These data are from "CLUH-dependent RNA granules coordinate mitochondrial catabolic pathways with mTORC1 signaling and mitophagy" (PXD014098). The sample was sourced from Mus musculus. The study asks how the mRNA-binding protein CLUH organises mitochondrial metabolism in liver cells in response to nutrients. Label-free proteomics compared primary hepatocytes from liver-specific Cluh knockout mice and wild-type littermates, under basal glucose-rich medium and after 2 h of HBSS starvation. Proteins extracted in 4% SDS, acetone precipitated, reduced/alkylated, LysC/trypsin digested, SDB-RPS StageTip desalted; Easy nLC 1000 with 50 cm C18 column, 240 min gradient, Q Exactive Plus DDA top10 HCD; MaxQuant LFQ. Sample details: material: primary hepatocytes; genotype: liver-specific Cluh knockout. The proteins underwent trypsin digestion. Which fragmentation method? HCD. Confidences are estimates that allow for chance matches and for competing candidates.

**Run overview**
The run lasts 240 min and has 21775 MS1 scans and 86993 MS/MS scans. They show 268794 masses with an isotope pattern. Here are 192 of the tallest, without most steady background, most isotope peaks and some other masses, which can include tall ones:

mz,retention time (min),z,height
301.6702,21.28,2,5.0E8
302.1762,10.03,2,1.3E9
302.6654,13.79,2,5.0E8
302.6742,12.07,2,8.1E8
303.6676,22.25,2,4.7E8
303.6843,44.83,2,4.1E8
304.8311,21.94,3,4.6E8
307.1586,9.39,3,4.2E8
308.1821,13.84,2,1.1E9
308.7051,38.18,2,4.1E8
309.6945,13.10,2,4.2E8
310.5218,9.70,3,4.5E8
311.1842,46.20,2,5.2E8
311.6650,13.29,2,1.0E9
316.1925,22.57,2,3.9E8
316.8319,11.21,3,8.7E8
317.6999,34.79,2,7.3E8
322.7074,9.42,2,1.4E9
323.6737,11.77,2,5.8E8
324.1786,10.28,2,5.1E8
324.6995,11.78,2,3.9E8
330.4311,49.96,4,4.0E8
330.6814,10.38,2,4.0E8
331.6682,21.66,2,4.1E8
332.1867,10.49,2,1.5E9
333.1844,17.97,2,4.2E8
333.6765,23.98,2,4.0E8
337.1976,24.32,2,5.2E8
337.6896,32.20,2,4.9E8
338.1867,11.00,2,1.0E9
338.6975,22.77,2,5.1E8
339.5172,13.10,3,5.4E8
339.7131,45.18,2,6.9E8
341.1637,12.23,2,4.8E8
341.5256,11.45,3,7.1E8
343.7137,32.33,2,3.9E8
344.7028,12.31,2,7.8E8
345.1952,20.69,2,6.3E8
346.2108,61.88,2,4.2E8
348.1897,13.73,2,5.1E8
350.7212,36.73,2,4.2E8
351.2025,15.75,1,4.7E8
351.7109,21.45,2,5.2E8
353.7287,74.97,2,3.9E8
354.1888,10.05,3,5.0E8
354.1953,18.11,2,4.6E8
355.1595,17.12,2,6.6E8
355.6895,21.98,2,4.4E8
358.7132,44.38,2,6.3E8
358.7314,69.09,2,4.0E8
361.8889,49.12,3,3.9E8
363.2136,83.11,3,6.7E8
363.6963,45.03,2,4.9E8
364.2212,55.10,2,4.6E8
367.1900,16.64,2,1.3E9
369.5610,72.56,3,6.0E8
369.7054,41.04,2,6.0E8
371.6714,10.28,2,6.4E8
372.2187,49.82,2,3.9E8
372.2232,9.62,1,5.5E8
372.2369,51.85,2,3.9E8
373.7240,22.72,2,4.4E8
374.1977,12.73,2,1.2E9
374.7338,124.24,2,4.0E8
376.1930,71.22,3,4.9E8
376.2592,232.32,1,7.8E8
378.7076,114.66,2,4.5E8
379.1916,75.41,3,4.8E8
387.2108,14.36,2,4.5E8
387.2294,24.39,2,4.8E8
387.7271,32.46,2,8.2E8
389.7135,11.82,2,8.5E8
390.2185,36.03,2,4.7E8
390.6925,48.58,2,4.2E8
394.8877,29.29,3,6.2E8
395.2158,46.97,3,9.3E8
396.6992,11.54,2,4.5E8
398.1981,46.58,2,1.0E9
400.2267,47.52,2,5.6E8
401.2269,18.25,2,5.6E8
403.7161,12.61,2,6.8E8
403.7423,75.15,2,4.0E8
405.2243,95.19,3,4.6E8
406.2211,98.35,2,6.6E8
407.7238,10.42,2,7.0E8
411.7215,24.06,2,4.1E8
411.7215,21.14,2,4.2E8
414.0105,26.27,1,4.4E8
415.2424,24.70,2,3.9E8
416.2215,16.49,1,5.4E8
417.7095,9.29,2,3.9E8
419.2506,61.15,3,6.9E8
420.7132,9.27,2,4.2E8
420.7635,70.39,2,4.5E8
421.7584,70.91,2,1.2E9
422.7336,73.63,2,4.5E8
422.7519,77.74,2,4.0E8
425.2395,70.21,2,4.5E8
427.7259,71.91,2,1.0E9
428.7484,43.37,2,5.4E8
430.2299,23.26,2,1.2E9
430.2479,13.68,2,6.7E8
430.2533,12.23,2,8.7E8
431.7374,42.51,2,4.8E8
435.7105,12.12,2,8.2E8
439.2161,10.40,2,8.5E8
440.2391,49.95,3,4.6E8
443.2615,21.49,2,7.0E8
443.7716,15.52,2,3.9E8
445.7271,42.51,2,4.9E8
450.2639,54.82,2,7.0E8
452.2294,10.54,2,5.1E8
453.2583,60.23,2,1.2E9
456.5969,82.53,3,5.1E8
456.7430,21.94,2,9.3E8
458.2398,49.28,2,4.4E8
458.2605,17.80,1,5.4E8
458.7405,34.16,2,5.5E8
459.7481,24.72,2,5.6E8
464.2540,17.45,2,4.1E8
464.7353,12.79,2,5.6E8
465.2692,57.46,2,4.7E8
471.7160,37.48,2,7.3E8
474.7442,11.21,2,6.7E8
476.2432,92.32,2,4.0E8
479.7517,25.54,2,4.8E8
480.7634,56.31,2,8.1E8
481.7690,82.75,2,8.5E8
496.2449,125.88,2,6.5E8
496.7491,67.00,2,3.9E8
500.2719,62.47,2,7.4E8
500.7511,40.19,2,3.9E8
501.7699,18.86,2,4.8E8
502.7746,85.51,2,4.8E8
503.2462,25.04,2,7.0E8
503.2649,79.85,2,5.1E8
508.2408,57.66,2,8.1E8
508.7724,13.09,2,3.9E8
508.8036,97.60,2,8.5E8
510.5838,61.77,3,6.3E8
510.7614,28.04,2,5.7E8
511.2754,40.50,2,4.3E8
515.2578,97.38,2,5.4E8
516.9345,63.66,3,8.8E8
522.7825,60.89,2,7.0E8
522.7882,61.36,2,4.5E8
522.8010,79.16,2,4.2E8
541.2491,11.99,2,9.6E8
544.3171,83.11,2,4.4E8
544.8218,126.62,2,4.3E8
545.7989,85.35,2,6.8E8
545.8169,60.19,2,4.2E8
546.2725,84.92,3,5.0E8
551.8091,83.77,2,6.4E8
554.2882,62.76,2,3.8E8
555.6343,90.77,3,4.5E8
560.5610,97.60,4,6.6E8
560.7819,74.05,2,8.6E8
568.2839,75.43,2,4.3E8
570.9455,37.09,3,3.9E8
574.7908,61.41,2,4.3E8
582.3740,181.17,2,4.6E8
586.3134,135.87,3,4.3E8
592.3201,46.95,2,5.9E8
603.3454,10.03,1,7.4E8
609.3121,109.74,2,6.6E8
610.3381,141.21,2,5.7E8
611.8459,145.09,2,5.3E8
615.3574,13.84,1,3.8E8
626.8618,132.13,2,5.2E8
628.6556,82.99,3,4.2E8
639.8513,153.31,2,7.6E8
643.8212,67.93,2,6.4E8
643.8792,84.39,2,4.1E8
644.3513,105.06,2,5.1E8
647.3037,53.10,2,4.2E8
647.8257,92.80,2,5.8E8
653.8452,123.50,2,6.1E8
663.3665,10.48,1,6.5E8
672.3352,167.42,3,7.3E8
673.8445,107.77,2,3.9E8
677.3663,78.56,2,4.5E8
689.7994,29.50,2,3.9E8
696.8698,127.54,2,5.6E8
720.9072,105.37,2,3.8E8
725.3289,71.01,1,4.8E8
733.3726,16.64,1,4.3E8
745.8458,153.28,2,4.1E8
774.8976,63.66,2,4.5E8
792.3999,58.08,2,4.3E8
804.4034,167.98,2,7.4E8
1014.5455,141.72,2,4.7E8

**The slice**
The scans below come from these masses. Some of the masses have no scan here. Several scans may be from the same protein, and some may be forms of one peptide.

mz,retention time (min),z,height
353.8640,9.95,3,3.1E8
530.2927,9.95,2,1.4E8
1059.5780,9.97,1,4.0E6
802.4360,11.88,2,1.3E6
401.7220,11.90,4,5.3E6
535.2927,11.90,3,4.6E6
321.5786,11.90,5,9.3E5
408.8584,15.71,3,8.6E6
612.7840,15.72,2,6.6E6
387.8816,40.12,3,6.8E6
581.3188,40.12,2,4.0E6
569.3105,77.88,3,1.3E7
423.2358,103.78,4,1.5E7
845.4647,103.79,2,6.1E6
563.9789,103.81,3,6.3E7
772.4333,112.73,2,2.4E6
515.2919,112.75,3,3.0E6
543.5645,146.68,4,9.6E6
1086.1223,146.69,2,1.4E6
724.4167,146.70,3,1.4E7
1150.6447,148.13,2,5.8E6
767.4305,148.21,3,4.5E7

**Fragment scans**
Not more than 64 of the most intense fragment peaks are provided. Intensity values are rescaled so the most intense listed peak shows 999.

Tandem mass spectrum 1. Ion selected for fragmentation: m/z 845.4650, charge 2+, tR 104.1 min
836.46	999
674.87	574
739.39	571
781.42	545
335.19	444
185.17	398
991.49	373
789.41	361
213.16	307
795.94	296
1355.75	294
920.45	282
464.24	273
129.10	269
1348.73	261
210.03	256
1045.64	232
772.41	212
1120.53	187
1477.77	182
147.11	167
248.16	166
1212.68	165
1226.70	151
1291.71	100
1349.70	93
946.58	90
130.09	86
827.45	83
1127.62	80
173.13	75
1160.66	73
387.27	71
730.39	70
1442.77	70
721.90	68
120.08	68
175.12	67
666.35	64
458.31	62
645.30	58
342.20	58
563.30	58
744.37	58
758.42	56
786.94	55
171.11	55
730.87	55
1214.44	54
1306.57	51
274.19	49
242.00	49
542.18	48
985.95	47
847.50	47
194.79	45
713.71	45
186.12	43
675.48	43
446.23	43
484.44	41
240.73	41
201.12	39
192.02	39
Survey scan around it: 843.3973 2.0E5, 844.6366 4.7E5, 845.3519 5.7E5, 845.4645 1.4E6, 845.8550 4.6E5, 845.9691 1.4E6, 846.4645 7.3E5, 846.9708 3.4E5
Hits:
1) VLEGMDVVRKVESTK (99%)
Protein: Peptidyl-prolyl cis-trans isomerase B (Ppib, P24369)
Matched peaks:
mz,ion
836.46,precursor-H2O 2+
674.87,y12 2+
739.39,y13 2+
335.19,y3
185.17,a2
213.16,b2
795.94,y14 2+
1355.75,b12
464.24,y4
129.10,y1-H2O
1348.73,y12
1045.64,y9
772.41,b14 2+
1477.77,y13
147.11,y1
248.16,y2
1226.70,b11
1291.71,y11
946.58,y8
130.09,y1-NH3
1127.62,b10
1160.66,y10
730.39,y13-H2O 2+
1442.77,b13
721.90,b13 2+
666.35,y12-NH3 2+
645.30,b6
342.20,b3
563.30,y5
744.37,b7
786.94,y14-H2O 2+
730.87,y13-NH3 2+
847.50,y7
446.23,y4-H2O

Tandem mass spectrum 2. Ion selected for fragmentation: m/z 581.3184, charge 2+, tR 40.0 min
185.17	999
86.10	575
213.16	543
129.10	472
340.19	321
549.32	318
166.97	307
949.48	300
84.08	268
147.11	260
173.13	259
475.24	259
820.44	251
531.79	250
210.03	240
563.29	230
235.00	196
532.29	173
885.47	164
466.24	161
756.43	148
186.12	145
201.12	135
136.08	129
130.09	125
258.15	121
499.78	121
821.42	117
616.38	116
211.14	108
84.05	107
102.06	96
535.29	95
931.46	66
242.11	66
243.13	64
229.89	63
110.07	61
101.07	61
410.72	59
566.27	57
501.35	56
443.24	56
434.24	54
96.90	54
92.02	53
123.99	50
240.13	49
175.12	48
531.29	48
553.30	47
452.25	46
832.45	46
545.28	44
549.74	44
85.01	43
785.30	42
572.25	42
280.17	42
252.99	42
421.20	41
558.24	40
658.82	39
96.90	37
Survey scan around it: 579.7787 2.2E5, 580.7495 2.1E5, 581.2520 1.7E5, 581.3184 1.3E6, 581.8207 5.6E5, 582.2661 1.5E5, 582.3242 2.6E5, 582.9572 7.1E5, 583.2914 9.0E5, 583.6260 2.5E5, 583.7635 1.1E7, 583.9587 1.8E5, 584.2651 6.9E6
Against scan 1, this peptide measures about 528.29 Da lighter. The peaks in common include that scan's b2 and y1. Moved by the same mass, divided by the ion's charge: that scan's y12 to 820.44 (y7 here), y12 2+ to 410.72 (y7 2+ here), y13 to 949.48 (y8 here), y13 2+ to 475.24 (y8 2+ here), y14 2+ to 531.79 (y9 2+ here).
Hits:
1) VLEGM[Oxidation]DVVRK (99%)
Protein: Peptidyl-prolyl cis-trans isomerase B (Ppib, P24369)
Matched peaks:
mz,ion
185.17,a2
86.10,immonium L/I
213.16,b2
129.10,y1-H2O
549.32,precursor-CH4SO 2+
949.48,y8
84.08,immonium K-NH3
147.11,y1
475.24,y8 2+
820.44,y7
531.79,y9 2+
466.24,y8-H2O 2+
756.43,y7-CH4SO
130.09,y1-NH3
499.78,y9-CH4SO 2+
616.38,y5
84.05,immonium E-H2O
102.06,immonium E
243.13,int(LE)
410.72,y7 2+
501.35,y4
443.24,y8-CH4SO 2+

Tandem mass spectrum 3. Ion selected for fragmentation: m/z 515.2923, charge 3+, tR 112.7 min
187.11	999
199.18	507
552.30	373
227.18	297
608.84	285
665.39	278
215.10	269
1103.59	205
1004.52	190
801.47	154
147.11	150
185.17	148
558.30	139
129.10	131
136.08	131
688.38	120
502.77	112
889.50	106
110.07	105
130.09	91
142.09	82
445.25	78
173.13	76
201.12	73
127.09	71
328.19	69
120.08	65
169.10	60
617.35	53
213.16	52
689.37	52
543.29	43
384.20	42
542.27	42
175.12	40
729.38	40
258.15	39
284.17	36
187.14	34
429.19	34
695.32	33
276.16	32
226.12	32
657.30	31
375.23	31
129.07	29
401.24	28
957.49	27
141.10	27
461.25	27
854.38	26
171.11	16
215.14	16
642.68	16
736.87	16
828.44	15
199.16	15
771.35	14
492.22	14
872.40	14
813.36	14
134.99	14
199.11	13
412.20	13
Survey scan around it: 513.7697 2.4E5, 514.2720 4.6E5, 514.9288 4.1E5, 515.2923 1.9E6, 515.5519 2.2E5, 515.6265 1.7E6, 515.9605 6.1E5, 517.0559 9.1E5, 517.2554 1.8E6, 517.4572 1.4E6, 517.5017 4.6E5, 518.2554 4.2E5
Hits:
1) DVIIVDSGKIEVEK (99%)
Protein: Peptidyl-prolyl cis-trans isomerase B (Ppib, P24369)
Matched peaks:
mz,ion
187.11,a2
199.18,int(II-CO)
552.30,y10 2+
227.18,int(II)
608.84,y11 2+
665.39,y12 2+
215.10,b2
1103.59,y10
1004.52,y9
147.11,y1
185.17,int(VI-CO)
129.10,y1-H2O
502.77,y9 2+
889.50,y8
130.09,y1-NH3
445.25,y8 2+
328.19,b3
617.35,y5
213.16,int(VI)
258.15,y2-H2O
276.16,y2
375.23,y3

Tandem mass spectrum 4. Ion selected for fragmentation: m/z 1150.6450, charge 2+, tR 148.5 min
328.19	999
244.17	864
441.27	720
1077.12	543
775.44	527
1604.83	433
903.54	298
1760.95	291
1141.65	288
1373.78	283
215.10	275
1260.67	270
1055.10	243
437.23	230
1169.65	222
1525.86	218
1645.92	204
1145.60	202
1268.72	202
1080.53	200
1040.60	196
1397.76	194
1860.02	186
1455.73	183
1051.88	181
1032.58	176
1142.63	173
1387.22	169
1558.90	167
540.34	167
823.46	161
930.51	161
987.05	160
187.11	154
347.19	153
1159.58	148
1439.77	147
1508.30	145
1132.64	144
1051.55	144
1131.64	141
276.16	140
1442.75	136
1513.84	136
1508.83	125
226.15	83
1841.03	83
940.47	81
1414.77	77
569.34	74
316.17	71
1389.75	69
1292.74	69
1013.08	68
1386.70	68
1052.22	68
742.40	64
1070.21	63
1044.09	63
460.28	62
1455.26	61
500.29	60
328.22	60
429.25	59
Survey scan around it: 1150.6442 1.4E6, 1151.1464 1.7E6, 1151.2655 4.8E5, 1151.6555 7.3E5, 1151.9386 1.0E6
Relative to scan 3, the neutral mass is about 756.42 Da heavier. Shared peaks include scan 3's b2 and b3. Moved by the same mass: scan 3's y1 to 903.54 (y8 here), y2 to 1032.58 (y9 here), y3 to 1131.64 (y10 here), y5 to 1373.78 (y12 here), y8 to 1645.92 (y15 here).
Hits:
1) DVIIVDSGKIEVEKPFAIAKE (99%)
Protein: Peptidyl-prolyl cis-trans isomerase B (Ppib, P24369)
Matched peaks:
mz,ion
328.19,b3
441.27,b4
1077.12,b20 2+
775.44,y7
903.54,y8
1760.95,y16
1141.65,precursor-H2O 2+
1373.78,y12
215.10,b2
1260.67,y11
1169.65,b11
1525.86,b14
1645.92,y15
1268.72,b12
1040.60,b10
1397.76,b13
1860.02,y17
1032.58,y9
1558.90,y14
540.34,b5
823.46,y15 2+
930.51,y17 2+
987.05,y18 2+
187.11,a2
347.19,y3
1132.64,y10 isotope
1131.64,y10
276.16,y2
1508.83,b14-NH3
226.15,int(KP)
1841.03,b17
316.17,int(PFA)
1013.08,b19 2+
742.40,b7
460.28,y4
500.29,int(PFAIA)
429.25,int(PFAI)

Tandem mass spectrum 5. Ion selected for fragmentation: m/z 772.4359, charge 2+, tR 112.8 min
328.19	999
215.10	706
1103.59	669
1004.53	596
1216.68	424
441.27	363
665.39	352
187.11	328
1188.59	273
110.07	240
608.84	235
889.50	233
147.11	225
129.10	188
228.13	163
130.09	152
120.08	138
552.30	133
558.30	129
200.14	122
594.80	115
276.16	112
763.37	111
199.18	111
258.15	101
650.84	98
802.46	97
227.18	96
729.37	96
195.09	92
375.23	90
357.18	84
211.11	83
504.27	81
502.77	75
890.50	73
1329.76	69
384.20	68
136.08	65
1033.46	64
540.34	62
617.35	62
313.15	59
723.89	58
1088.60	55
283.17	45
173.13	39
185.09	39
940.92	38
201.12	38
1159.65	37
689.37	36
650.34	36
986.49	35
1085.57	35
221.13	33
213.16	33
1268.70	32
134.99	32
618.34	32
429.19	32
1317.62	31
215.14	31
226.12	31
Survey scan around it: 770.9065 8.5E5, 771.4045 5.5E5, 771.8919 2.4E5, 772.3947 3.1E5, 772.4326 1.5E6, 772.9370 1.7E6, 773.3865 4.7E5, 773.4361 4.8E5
The same neutral mass as scan 3, at another charge and at about the same time. The peaks in common include scan 3's y5, y8, y9, y9 2+, y10, y10 2+, y11 2+ and y12 2+.
Hits:
1) DVIIVDSGKIEVEK (99%)
Protein: Peptidyl-prolyl cis-trans isomerase B (Ppib, P24369)
Matched peaks:
mz,ion
328.19,b3
215.10,b2
1103.59,y10
1004.53,y9
1216.68,y11
441.27,b4
665.39,y12 2+
187.11,a2
608.84,y11 2+
889.50,y8
147.11,y1
129.10,y1-H2O
130.09,y1-NH3
552.30,y10 2+
276.16,y2
199.18,int(II-CO)
258.15,y2-H2O
227.18,int(II)
375.23,y3
504.27,y4
502.77,y9 2+
1329.76,y12
540.34,b5
617.35,y5
213.16,int(VI)
1268.70,b12

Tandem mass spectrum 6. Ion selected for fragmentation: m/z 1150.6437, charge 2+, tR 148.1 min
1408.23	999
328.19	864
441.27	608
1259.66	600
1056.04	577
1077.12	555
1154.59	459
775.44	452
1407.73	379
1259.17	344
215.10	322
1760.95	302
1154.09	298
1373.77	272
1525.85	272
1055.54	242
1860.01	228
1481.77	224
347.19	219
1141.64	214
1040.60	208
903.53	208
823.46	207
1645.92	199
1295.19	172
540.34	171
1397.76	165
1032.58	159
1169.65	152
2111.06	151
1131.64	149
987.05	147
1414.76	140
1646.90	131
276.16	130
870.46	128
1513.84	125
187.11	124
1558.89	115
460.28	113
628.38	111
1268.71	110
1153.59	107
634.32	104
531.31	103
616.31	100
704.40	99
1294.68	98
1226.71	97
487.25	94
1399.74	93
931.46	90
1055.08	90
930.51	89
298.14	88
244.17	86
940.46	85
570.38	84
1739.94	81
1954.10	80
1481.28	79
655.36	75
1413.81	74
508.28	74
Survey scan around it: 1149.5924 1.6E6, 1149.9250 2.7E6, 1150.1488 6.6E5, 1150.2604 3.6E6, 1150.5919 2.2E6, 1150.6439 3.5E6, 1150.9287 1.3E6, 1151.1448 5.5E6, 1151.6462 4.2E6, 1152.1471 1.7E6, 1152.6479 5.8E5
The same precursor as scan 4 and at about the same time. Shared peaks include that scan's y12, y14, y15, y15 2+, y16, y17, y17 2+ and y18 2+.
Hits:
1) DVIIVDSGKIEVEKPFAIAKE (99%)
Protein: Peptidyl-prolyl cis-trans isomerase B (Ppib, P24369)
Matched peaks:
mz,ion
328.19,b3
441.27,b4
1077.12,b20 2+
775.44,y7
215.10,b2
1760.95,y16
1373.77,y12
1525.85,b14
1860.01,y17
347.19,y3
1141.64,precursor-H2O 2+
1040.60,b10
903.53,y8
823.46,y15 2+
1645.92,y15
540.34,b5
1397.76,b13
1032.58,y9
1169.65,b11
1131.64,y10
987.05,y18 2+
276.16,y2
187.11,a2
1558.89,y14
460.28,y4
628.38,int(PFAIAK)
1268.71,b12
531.31,y5
930.51,y17 2+
1954.10,b18
655.36,b6
Likely also present: VTGTQFPEAPLPVPC[Carbamidomethyl]NPNDVSHGYVTVKPGIR [z=3] - b5 487.25, y5 570.38, b6 634.32, b9 931.46

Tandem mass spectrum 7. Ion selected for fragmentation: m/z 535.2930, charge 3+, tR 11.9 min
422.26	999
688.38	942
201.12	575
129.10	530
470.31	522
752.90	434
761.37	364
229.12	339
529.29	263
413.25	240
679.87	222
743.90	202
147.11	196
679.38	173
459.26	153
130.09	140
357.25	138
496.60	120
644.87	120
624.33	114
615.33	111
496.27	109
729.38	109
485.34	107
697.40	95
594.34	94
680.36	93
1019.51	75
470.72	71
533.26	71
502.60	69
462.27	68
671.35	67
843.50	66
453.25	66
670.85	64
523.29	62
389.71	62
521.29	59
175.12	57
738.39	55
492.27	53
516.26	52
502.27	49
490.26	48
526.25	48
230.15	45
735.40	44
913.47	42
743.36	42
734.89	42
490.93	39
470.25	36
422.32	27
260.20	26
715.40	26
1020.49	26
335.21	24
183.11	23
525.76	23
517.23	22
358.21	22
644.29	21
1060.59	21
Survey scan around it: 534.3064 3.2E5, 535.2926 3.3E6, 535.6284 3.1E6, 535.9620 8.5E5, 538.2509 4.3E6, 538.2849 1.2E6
Hits:
1) VESTKTDSRDKPLK (99%)
Protein: Peptidyl-prolyl cis-trans isomerase B (Ppib, P24369)
Matched peaks:
mz,ion
422.26,y7 2+
688.38,y12 2+
201.12,a2
129.10,y1-H2O
752.90,y13 2+
761.37,b7
229.12,b2
529.29,precursor-H2O 3+
413.25,y7-H2O 2+
679.87,y12-NH3 2+
743.90,y13-H2O 2+
147.11,y1
679.38,y12-H2O 2+
459.26,y12 3+
130.09,y1-NH3
357.25,y3
644.87,y11 2+
729.38,b13 2+
485.34,y4
594.34,y10 2+
502.60,y13 3+ isotope
843.50,y7
521.29,y9-H2O 2+
502.27,y13 3+
230.15,int(TK)
743.36,b7-H2O
260.20,y2

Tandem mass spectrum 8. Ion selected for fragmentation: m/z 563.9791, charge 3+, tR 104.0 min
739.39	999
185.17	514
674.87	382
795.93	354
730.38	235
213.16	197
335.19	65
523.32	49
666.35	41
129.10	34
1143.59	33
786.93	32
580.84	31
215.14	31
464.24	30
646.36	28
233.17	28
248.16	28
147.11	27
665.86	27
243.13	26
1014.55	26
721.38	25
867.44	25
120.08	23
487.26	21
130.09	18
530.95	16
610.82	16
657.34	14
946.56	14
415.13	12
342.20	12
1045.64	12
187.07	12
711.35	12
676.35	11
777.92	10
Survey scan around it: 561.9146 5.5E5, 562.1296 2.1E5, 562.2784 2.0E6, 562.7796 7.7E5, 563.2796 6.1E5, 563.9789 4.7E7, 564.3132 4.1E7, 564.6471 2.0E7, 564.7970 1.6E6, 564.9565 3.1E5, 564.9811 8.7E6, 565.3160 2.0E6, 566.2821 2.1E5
The same neutral mass as scan 1, in a different charge state and at about the same time. The peaks in common include that scan's y2, y3, y4, y8, y9, y12 2+, y13 2+ and y14 2+.
Hits:
1) VLEGMDVVRKVESTK (99%)
Protein: Peptidyl-prolyl cis-trans isomerase B (Ppib, P24369)
Matched peaks:
mz,ion
739.39,y13 2+
185.17,a2
674.87,y12 2+
795.93,y14 2+
730.38,y13-H2O 2+
213.16,b2
335.19,y3
523.32,y9 2+
666.35,y12-NH3 2+
129.10,y1-H2O
786.93,y14-H2O 2+
580.84,y10 2+
215.14,int(LE-CO)
464.24,y4
646.36,y11 2+
248.16,y2
147.11,y1
665.86,y12-H2O 2+
243.13,int(LE)
130.09,y1-NH3
530.95,y14 3+
946.56,y8
342.20,b3
1045.64,y9
187.07,int(EG)

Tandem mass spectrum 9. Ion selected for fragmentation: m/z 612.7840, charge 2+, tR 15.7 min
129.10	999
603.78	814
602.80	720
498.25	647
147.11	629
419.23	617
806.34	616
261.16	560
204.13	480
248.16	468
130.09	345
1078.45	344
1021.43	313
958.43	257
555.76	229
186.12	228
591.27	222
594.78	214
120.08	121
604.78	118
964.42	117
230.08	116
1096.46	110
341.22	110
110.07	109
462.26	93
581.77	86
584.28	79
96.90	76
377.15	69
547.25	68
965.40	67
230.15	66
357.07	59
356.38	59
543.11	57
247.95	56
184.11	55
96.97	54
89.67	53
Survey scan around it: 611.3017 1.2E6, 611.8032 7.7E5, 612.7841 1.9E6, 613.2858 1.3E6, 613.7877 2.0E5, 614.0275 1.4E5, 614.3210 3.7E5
Hits:
1) GGDFTRGDGTGGK (99%)
Protein: Peptidyl-prolyl cis-trans isomerase B (Ppib, P24369)
Matched peaks:
mz,ion
129.10,y1-H2O
603.78,precursor-H2O 2+
498.25,y10 2+
147.11,y1
419.23,y5
806.34,b8
261.16,y3
204.13,y2
130.09,y1-NH3
1078.45,b12
1021.43,b11
555.76,y11 2+
186.12,y2-H2O
591.27,y7
120.08,immonium F
964.42,b10
230.08,b3
584.28,y12 2+
377.15,b4
547.25,y11-NH3 2+

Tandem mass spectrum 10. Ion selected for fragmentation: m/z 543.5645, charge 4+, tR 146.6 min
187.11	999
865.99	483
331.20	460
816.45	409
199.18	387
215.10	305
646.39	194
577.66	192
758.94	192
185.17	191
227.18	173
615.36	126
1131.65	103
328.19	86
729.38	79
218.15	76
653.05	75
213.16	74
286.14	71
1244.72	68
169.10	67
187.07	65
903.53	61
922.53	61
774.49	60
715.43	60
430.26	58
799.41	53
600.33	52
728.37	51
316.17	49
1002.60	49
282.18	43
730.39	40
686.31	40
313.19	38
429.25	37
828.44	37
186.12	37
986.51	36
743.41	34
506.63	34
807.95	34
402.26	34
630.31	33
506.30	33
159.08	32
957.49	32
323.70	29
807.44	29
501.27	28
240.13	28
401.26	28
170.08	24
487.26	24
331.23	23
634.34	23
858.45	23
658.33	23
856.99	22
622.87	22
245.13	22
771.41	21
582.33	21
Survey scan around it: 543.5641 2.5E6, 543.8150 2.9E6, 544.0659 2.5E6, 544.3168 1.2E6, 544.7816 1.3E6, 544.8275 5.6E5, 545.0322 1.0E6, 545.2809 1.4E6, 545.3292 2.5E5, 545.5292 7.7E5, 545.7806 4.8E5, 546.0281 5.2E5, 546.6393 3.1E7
Compared with scan 6, the neutral mass is about 129.04 Da lighter. Recurring here: scan 6's b2 and b3. Shifted by that mass: that scan's y3 to 218.15 (y2 here), y4 to 331.23 (y3 here), y7 to 646.39 (y6 here), y8 to 774.49 (y7 here), y9 to 903.53 (y8 here).
Hits:
1) DVIIVDSGKIEVEKPFAIAK (99%)
Protein: Peptidyl-prolyl cis-trans isomerase B (Ppib, P24369)
Matched peaks:
mz,ion
187.11,a2
865.99,y16 2+
816.45,y15 2+
199.18,int(II-CO)
215.10,b2
646.39,y6
577.66,y16 3+
758.94,y14 2+
185.17,int(VI-CO)
227.18,int(II)
615.36,y17 3+
1131.65,y10
328.19,b3
218.15,y2
653.05,y18 3+
213.16,int(VI)
1244.72,y11
903.53,y8
922.53,y17 2+
774.49,y7
715.43,y13 2+
316.17,int(PFA)
1002.60,y9
429.25,int(PFAI)
186.12,int(GK)
506.63,y14 3+ isotope
807.95,y15-NH3 2+
506.30,y14 3+
323.70,y6 2+
807.44,y15-H2O 2+
331.23,y3
856.99,y16-H2O 2+
622.87,y11 2+
245.13,int(PF)

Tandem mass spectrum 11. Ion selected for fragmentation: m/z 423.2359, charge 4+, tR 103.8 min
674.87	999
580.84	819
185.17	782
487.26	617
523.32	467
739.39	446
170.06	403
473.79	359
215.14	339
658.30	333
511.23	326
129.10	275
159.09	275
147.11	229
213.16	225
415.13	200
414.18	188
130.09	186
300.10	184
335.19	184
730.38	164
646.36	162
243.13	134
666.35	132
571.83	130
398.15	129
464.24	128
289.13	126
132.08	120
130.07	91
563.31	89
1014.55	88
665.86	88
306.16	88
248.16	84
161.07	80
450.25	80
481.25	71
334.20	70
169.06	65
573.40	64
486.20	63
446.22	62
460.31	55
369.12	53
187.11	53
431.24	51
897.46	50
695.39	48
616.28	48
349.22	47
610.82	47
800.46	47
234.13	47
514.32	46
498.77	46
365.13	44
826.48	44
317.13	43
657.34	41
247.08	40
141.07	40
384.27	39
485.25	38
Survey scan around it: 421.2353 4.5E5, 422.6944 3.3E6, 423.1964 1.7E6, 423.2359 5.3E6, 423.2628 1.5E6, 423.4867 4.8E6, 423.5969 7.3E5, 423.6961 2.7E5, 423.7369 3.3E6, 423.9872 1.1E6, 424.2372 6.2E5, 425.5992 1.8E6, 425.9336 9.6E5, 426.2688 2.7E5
The same neutral mass as scan 1, at another charge and at about the same time. The peaks in common include that scan's b2, y1, y2, y3, y4, y5, y12 2+ and y13 2+.
Hits:
1) VLEGMDVVRKVESTK (99%)
Protein: Peptidyl-prolyl cis-trans isomerase B (Ppib, P24369)
Matched peaks:
mz,ion
674.87,y12 2+
580.84,y10 2+
185.17,a2
523.32,y9 2+
739.39,y13 2+
473.79,y8 2+
215.14,int(LE-CO)
129.10,y1-H2O
147.11,y1
213.16,b2
130.09,y1-NH3
335.19,y3
730.38,y13-H2O 2+
646.36,y11 2+
243.13,int(LE)
666.35,y12-NH3 2+
571.83,y10-H2O 2+
464.24,y4
563.31,y5
665.86,y12-H2O 2+
248.16,y2
450.25,y12 3+
446.22,y4-H2O
431.24,y11 3+
349.22,y9 3+
514.32,y9-H2O 2+
247.08,int(MD)
384.27,int(VRK)

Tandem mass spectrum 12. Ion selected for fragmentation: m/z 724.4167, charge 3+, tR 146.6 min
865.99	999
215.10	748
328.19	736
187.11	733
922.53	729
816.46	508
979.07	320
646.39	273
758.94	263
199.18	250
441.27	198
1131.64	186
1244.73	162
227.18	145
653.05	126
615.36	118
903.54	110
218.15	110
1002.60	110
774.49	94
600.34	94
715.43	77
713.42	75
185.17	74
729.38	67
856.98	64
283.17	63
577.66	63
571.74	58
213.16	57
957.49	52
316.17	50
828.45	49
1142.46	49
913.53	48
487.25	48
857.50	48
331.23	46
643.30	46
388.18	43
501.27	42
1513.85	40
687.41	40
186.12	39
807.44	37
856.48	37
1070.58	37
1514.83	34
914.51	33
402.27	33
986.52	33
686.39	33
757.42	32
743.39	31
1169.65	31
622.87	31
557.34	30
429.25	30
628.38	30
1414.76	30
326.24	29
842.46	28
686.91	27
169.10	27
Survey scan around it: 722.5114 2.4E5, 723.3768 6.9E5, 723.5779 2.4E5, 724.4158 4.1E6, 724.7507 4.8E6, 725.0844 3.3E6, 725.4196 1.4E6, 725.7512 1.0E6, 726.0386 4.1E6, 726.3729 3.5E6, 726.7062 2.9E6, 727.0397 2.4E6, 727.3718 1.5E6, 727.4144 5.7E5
Same neutral mass as scan 10, in a different charge state and at about the same time. Recurring here: that scan's y11 2+, y13 2+, y14 2+, y15 2+, y16 2+, y17 2+, y17 3+ and y18 3+.
Hits:
1) DVIIVDSGKIEVEKPFAIAK (99%)
Protein: Peptidyl-prolyl cis-trans isomerase B (Ppib, P24369)
Matched peaks:
mz,ion
865.99,y16 2+
215.10,b2
328.19,b3
187.11,a2
922.53,y17 2+
816.46,y15 2+
979.07,y18 2+
646.39,y6
758.94,y14 2+
199.18,int(II-CO)
441.27,b4
1131.64,y10
1244.73,y11
227.18,int(II)
653.05,y18 3+
615.36,y17 3+
903.54,y8
218.15,y2
1002.60,y9
774.49,y7
715.43,y13 2+
185.17,int(VI-CO)
856.98,y16-H2O 2+
213.16,int(VI)
316.17,int(PFA)
913.53,y17-H2O 2+
331.23,y3
388.18,int(DSGK)
687.41,y12 2+ isotope
186.12,int(GK)
807.44,y15-H2O 2+
402.27,y4
1169.65,b11
622.87,y11 2+
429.25,int(PFAI)
326.24,int(VII)
686.91,y12 2+

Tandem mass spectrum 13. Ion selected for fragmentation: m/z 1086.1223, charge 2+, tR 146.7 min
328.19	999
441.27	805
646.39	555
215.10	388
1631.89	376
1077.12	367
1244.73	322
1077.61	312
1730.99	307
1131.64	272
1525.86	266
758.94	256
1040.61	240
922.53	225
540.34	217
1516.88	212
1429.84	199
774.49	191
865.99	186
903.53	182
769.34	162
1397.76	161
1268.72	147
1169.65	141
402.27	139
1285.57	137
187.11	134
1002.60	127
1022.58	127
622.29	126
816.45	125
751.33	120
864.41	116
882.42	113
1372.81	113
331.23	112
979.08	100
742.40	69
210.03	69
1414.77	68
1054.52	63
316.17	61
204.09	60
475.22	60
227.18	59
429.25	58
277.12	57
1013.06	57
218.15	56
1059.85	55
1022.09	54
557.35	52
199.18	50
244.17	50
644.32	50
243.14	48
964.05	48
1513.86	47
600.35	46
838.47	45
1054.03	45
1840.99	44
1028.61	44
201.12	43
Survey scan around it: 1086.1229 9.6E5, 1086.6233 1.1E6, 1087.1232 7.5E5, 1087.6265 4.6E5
The same neutral mass as scan 10, in a different charge state and at about the same time. Shared peaks include that scan's y8, y9, y10, y11, y14 2+, y15 2+, y16 2+ and y17 2+.
Hits:
1) DVIIVDSGKIEVEKPFAIAK (99%)
Protein: Peptidyl-prolyl cis-trans isomerase B (Ppib, P24369)
Matched peaks:
mz,ion
328.19,b3
441.27,b4
646.39,y6
215.10,b2
1631.89,y15
1077.12,precursor-H2O 2+
1244.73,y11
1077.61,precursor-NH3 2+
1730.99,y16
1131.64,y10
1525.86,b14
758.94,y14 2+
1040.61,b10
922.53,y17 2+
540.34,b5
1516.88,y14
1429.84,y13
774.49,y7
865.99,y16 2+
903.53,y8
1397.76,b13
1268.72,b12
1169.65,b11
402.27,y4
187.11,a2
1002.60,y9
1022.58,b10-H2O
816.45,y15 2+
1372.81,y12
331.23,y3
979.08,y18 2+
742.40,b7
316.17,int(PFA)
227.18,int(II)
429.25,int(PFAI)
1013.06,b19 2+
218.15,y2
199.18,int(II-CO)
243.14,int(IE)
1840.99,b17
1028.61,y19 2+
201.12,y2-NH3

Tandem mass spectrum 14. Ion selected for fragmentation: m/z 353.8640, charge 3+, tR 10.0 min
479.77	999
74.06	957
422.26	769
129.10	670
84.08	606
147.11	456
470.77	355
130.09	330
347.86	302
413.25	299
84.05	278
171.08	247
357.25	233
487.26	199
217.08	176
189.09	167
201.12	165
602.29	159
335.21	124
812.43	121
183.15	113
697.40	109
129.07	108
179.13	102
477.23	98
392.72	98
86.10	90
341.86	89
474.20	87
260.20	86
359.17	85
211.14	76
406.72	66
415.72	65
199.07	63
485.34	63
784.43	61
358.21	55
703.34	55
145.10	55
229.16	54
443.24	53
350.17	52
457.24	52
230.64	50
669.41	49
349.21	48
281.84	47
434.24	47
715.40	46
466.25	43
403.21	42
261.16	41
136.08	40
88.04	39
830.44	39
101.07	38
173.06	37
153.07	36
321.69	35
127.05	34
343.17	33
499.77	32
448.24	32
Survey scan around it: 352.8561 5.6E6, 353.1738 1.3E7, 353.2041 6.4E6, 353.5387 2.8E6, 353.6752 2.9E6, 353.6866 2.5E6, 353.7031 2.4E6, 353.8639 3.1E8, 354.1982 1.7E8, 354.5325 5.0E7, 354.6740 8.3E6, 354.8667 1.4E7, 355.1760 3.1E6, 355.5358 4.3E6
Relative to scan 7, the neutral mass is about 544.29 Da lighter. The peaks in common include scan 7's y1, y2, y3, y4 and y7 2+. Shifted by that mass, divided by the ion's charge: that scan's b7 to 217.08 (b2 here), b13 2+ to 457.24 (b8 2+ here).
Hits:
1) TDSRDKPLK (99%)
Protein: Peptidyl-prolyl cis-trans isomerase B (Ppib, P24369)
Matched peaks:
mz,ion
479.77,y8 2+
74.06,y1 2+
422.26,y7 2+
129.10,y1-H2O
84.08,immonium K-NH3
147.11,y1
470.77,y8-H2O 2+
130.09,y1-NH3
347.86,precursor-H2O 3+
413.25,y7-H2O 2+
357.25,y3
487.26,int(SRDK)
217.08,b2
189.09,a2
183.15,int(PL-CO)
179.13,y3 2+
86.10,immonium L/I
474.20,int(DSRD)
260.20,y2
359.17,int(DSR)
211.14,int(PL)
199.07,b2-H2O
485.34,y4
703.34,b6
457.24,b8 2+
281.84,y7 3+
88.04,immonium D
343.17,b6-H2O 2+
448.24,b8-H2O 2+

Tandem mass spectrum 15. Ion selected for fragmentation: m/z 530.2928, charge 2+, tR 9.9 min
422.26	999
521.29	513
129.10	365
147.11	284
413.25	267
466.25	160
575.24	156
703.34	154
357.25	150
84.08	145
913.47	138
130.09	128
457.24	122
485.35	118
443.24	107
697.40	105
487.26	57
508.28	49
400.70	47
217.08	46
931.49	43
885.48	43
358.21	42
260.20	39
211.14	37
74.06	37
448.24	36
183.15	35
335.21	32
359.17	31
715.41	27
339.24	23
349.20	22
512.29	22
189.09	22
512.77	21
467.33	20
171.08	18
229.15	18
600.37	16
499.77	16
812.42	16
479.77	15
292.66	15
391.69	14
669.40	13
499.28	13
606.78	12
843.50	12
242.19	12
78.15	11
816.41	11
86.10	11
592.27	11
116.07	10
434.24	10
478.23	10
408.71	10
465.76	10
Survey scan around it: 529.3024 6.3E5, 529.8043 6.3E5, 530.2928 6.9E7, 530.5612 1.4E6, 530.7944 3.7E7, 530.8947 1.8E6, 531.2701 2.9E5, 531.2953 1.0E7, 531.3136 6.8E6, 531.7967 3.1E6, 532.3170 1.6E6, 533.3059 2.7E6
The same neutral mass as scan 14, at another charge and at about the same time. Shared peaks include that scan's b6, b8 2+, y1, y2, y3, y4, y7 2+ and y8 2+.
Hits:
1) TDSRDKPLK (99%)
Protein: Peptidyl-prolyl cis-trans isomerase B (Ppib, P24369)
Matched peaks:
mz,ion
422.26,y7 2+
521.29,precursor-H2O 2+
129.10,y1-H2O
147.11,y1
413.25,y7-H2O 2+
575.24,b5
703.34,b6
357.25,y3
84.08,immonium K-NH3
913.47,b8
130.09,y1-NH3
457.24,b8 2+
485.35,y4
487.26,int(SRDK)
400.70,b7 2+
217.08,b2
885.48,a8
260.20,y2
211.14,int(PL)
74.06,a1
448.24,b8-H2O 2+
183.15,int(PL-CO)
359.17,int(DSR)
339.24,y3-H2O
189.09,a2
467.33,y4-H2O
600.37,y5
479.77,y8 2+
391.69,b7-H2O 2+
843.50,y7
242.19,y2-H2O
86.10,immonium L/I

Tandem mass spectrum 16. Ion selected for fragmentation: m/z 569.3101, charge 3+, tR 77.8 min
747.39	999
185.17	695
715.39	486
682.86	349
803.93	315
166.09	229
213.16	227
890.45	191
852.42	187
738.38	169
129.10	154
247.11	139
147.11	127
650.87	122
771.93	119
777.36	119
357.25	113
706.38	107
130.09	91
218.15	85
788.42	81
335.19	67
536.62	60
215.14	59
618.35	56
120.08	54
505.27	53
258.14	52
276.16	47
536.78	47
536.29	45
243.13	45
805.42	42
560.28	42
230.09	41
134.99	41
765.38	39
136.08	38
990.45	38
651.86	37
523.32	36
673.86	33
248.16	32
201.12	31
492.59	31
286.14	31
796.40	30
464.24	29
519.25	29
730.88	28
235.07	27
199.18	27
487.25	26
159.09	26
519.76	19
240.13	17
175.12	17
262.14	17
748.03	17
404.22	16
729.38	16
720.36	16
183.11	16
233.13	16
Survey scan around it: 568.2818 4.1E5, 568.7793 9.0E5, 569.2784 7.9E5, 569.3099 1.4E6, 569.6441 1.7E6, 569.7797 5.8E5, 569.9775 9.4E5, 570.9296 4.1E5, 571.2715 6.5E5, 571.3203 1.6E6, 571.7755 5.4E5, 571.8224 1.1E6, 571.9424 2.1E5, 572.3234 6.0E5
Against scan 8, this peptide measures about 15.99 Da heavier. Shared peaks include scan 8's b2, y1, y2, y3, y4 and y9 2+. Moved by the same mass, divided by the ion's charge: scan 8's y12 2+ to 682.86, y13 2+ to 747.39, y14 2+ to 803.93, y14 3+ to 536.29.
Hits:
1) VLEGM[Oxidation]DVVRKVESTK (99%)
Protein: Peptidyl-prolyl cis-trans isomerase B (Ppib, P24369)
Matched peaks:
mz,ion
747.39,y13 2+
185.17,a2
715.39,y13-CH4SO 2+
682.86,y12 2+
803.93,y14 2+
213.16,b2
738.38,y13-H2O 2+
129.10,y1-H2O
147.11,y1
650.87,y12-CH4SO 2+
771.93,y14-CH4SO 2+
130.09,y1-NH3
335.19,y3
536.62,y14 3+ isotope
215.14,int(LE-CO)
536.29,y14 3+
243.13,int(LE)
523.32,y9 2+
673.86,y12-H2O 2+
248.16,y2
464.24,y4

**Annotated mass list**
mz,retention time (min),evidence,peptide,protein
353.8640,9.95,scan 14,TDSRDKPLK,Ppib
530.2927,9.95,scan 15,TDSRDKPLK,Ppib
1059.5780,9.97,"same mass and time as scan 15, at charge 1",TDSRDKPLK,Ppib
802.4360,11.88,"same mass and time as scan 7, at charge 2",VESTKTDSRDKPLK,Ppib
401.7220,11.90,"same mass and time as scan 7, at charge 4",VESTKTDSRDKPLK,Ppib
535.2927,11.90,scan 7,VESTKTDSRDKPLK,Ppib
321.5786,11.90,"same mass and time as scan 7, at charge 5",VESTKTDSRDKPLK,Ppib
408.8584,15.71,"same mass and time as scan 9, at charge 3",GGDFTRGDGTGGK,Ppib
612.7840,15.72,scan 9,GGDFTRGDGTGGK,Ppib
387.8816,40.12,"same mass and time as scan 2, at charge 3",VLEGM[Oxidation]DVVRK,Ppib
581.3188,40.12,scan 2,VLEGM[Oxidation]DVVRK,Ppib
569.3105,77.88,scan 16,VLEGM[Oxidation]DVVRKVESTK,Ppib
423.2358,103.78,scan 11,VLEGMDVVRKVESTK,Ppib
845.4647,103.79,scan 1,VLEGMDVVRKVESTK,Ppib
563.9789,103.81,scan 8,VLEGMDVVRKVESTK,Ppib
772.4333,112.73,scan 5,DVIIVDSGKIEVEK,Ppib
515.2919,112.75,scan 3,DVIIVDSGKIEVEK,Ppib
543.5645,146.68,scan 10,DVIIVDSGKIEVEKPFAIAK,Ppib
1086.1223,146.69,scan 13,DVIIVDSGKIEVEKPFAIAK,Ppib
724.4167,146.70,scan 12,DVIIVDSGKIEVEKPFAIAK,Ppib
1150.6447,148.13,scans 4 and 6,DVIIVDSGKIEVEKPFAIAKE,Ppib
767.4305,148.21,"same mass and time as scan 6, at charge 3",DVIIVDSGKIEVEKPFAIAKE,Ppib

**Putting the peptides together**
- Scans 1, 2, 3, 4, 5, 6, 7, 8, 9, 10, 11, 12, 13, 14, 15 and 16: 8 peptides of Peptidyl-prolyl cis-trans isomerase B (Ppib, P24369). These scans cover residues 104-116 and 172-216 of its 216 residues.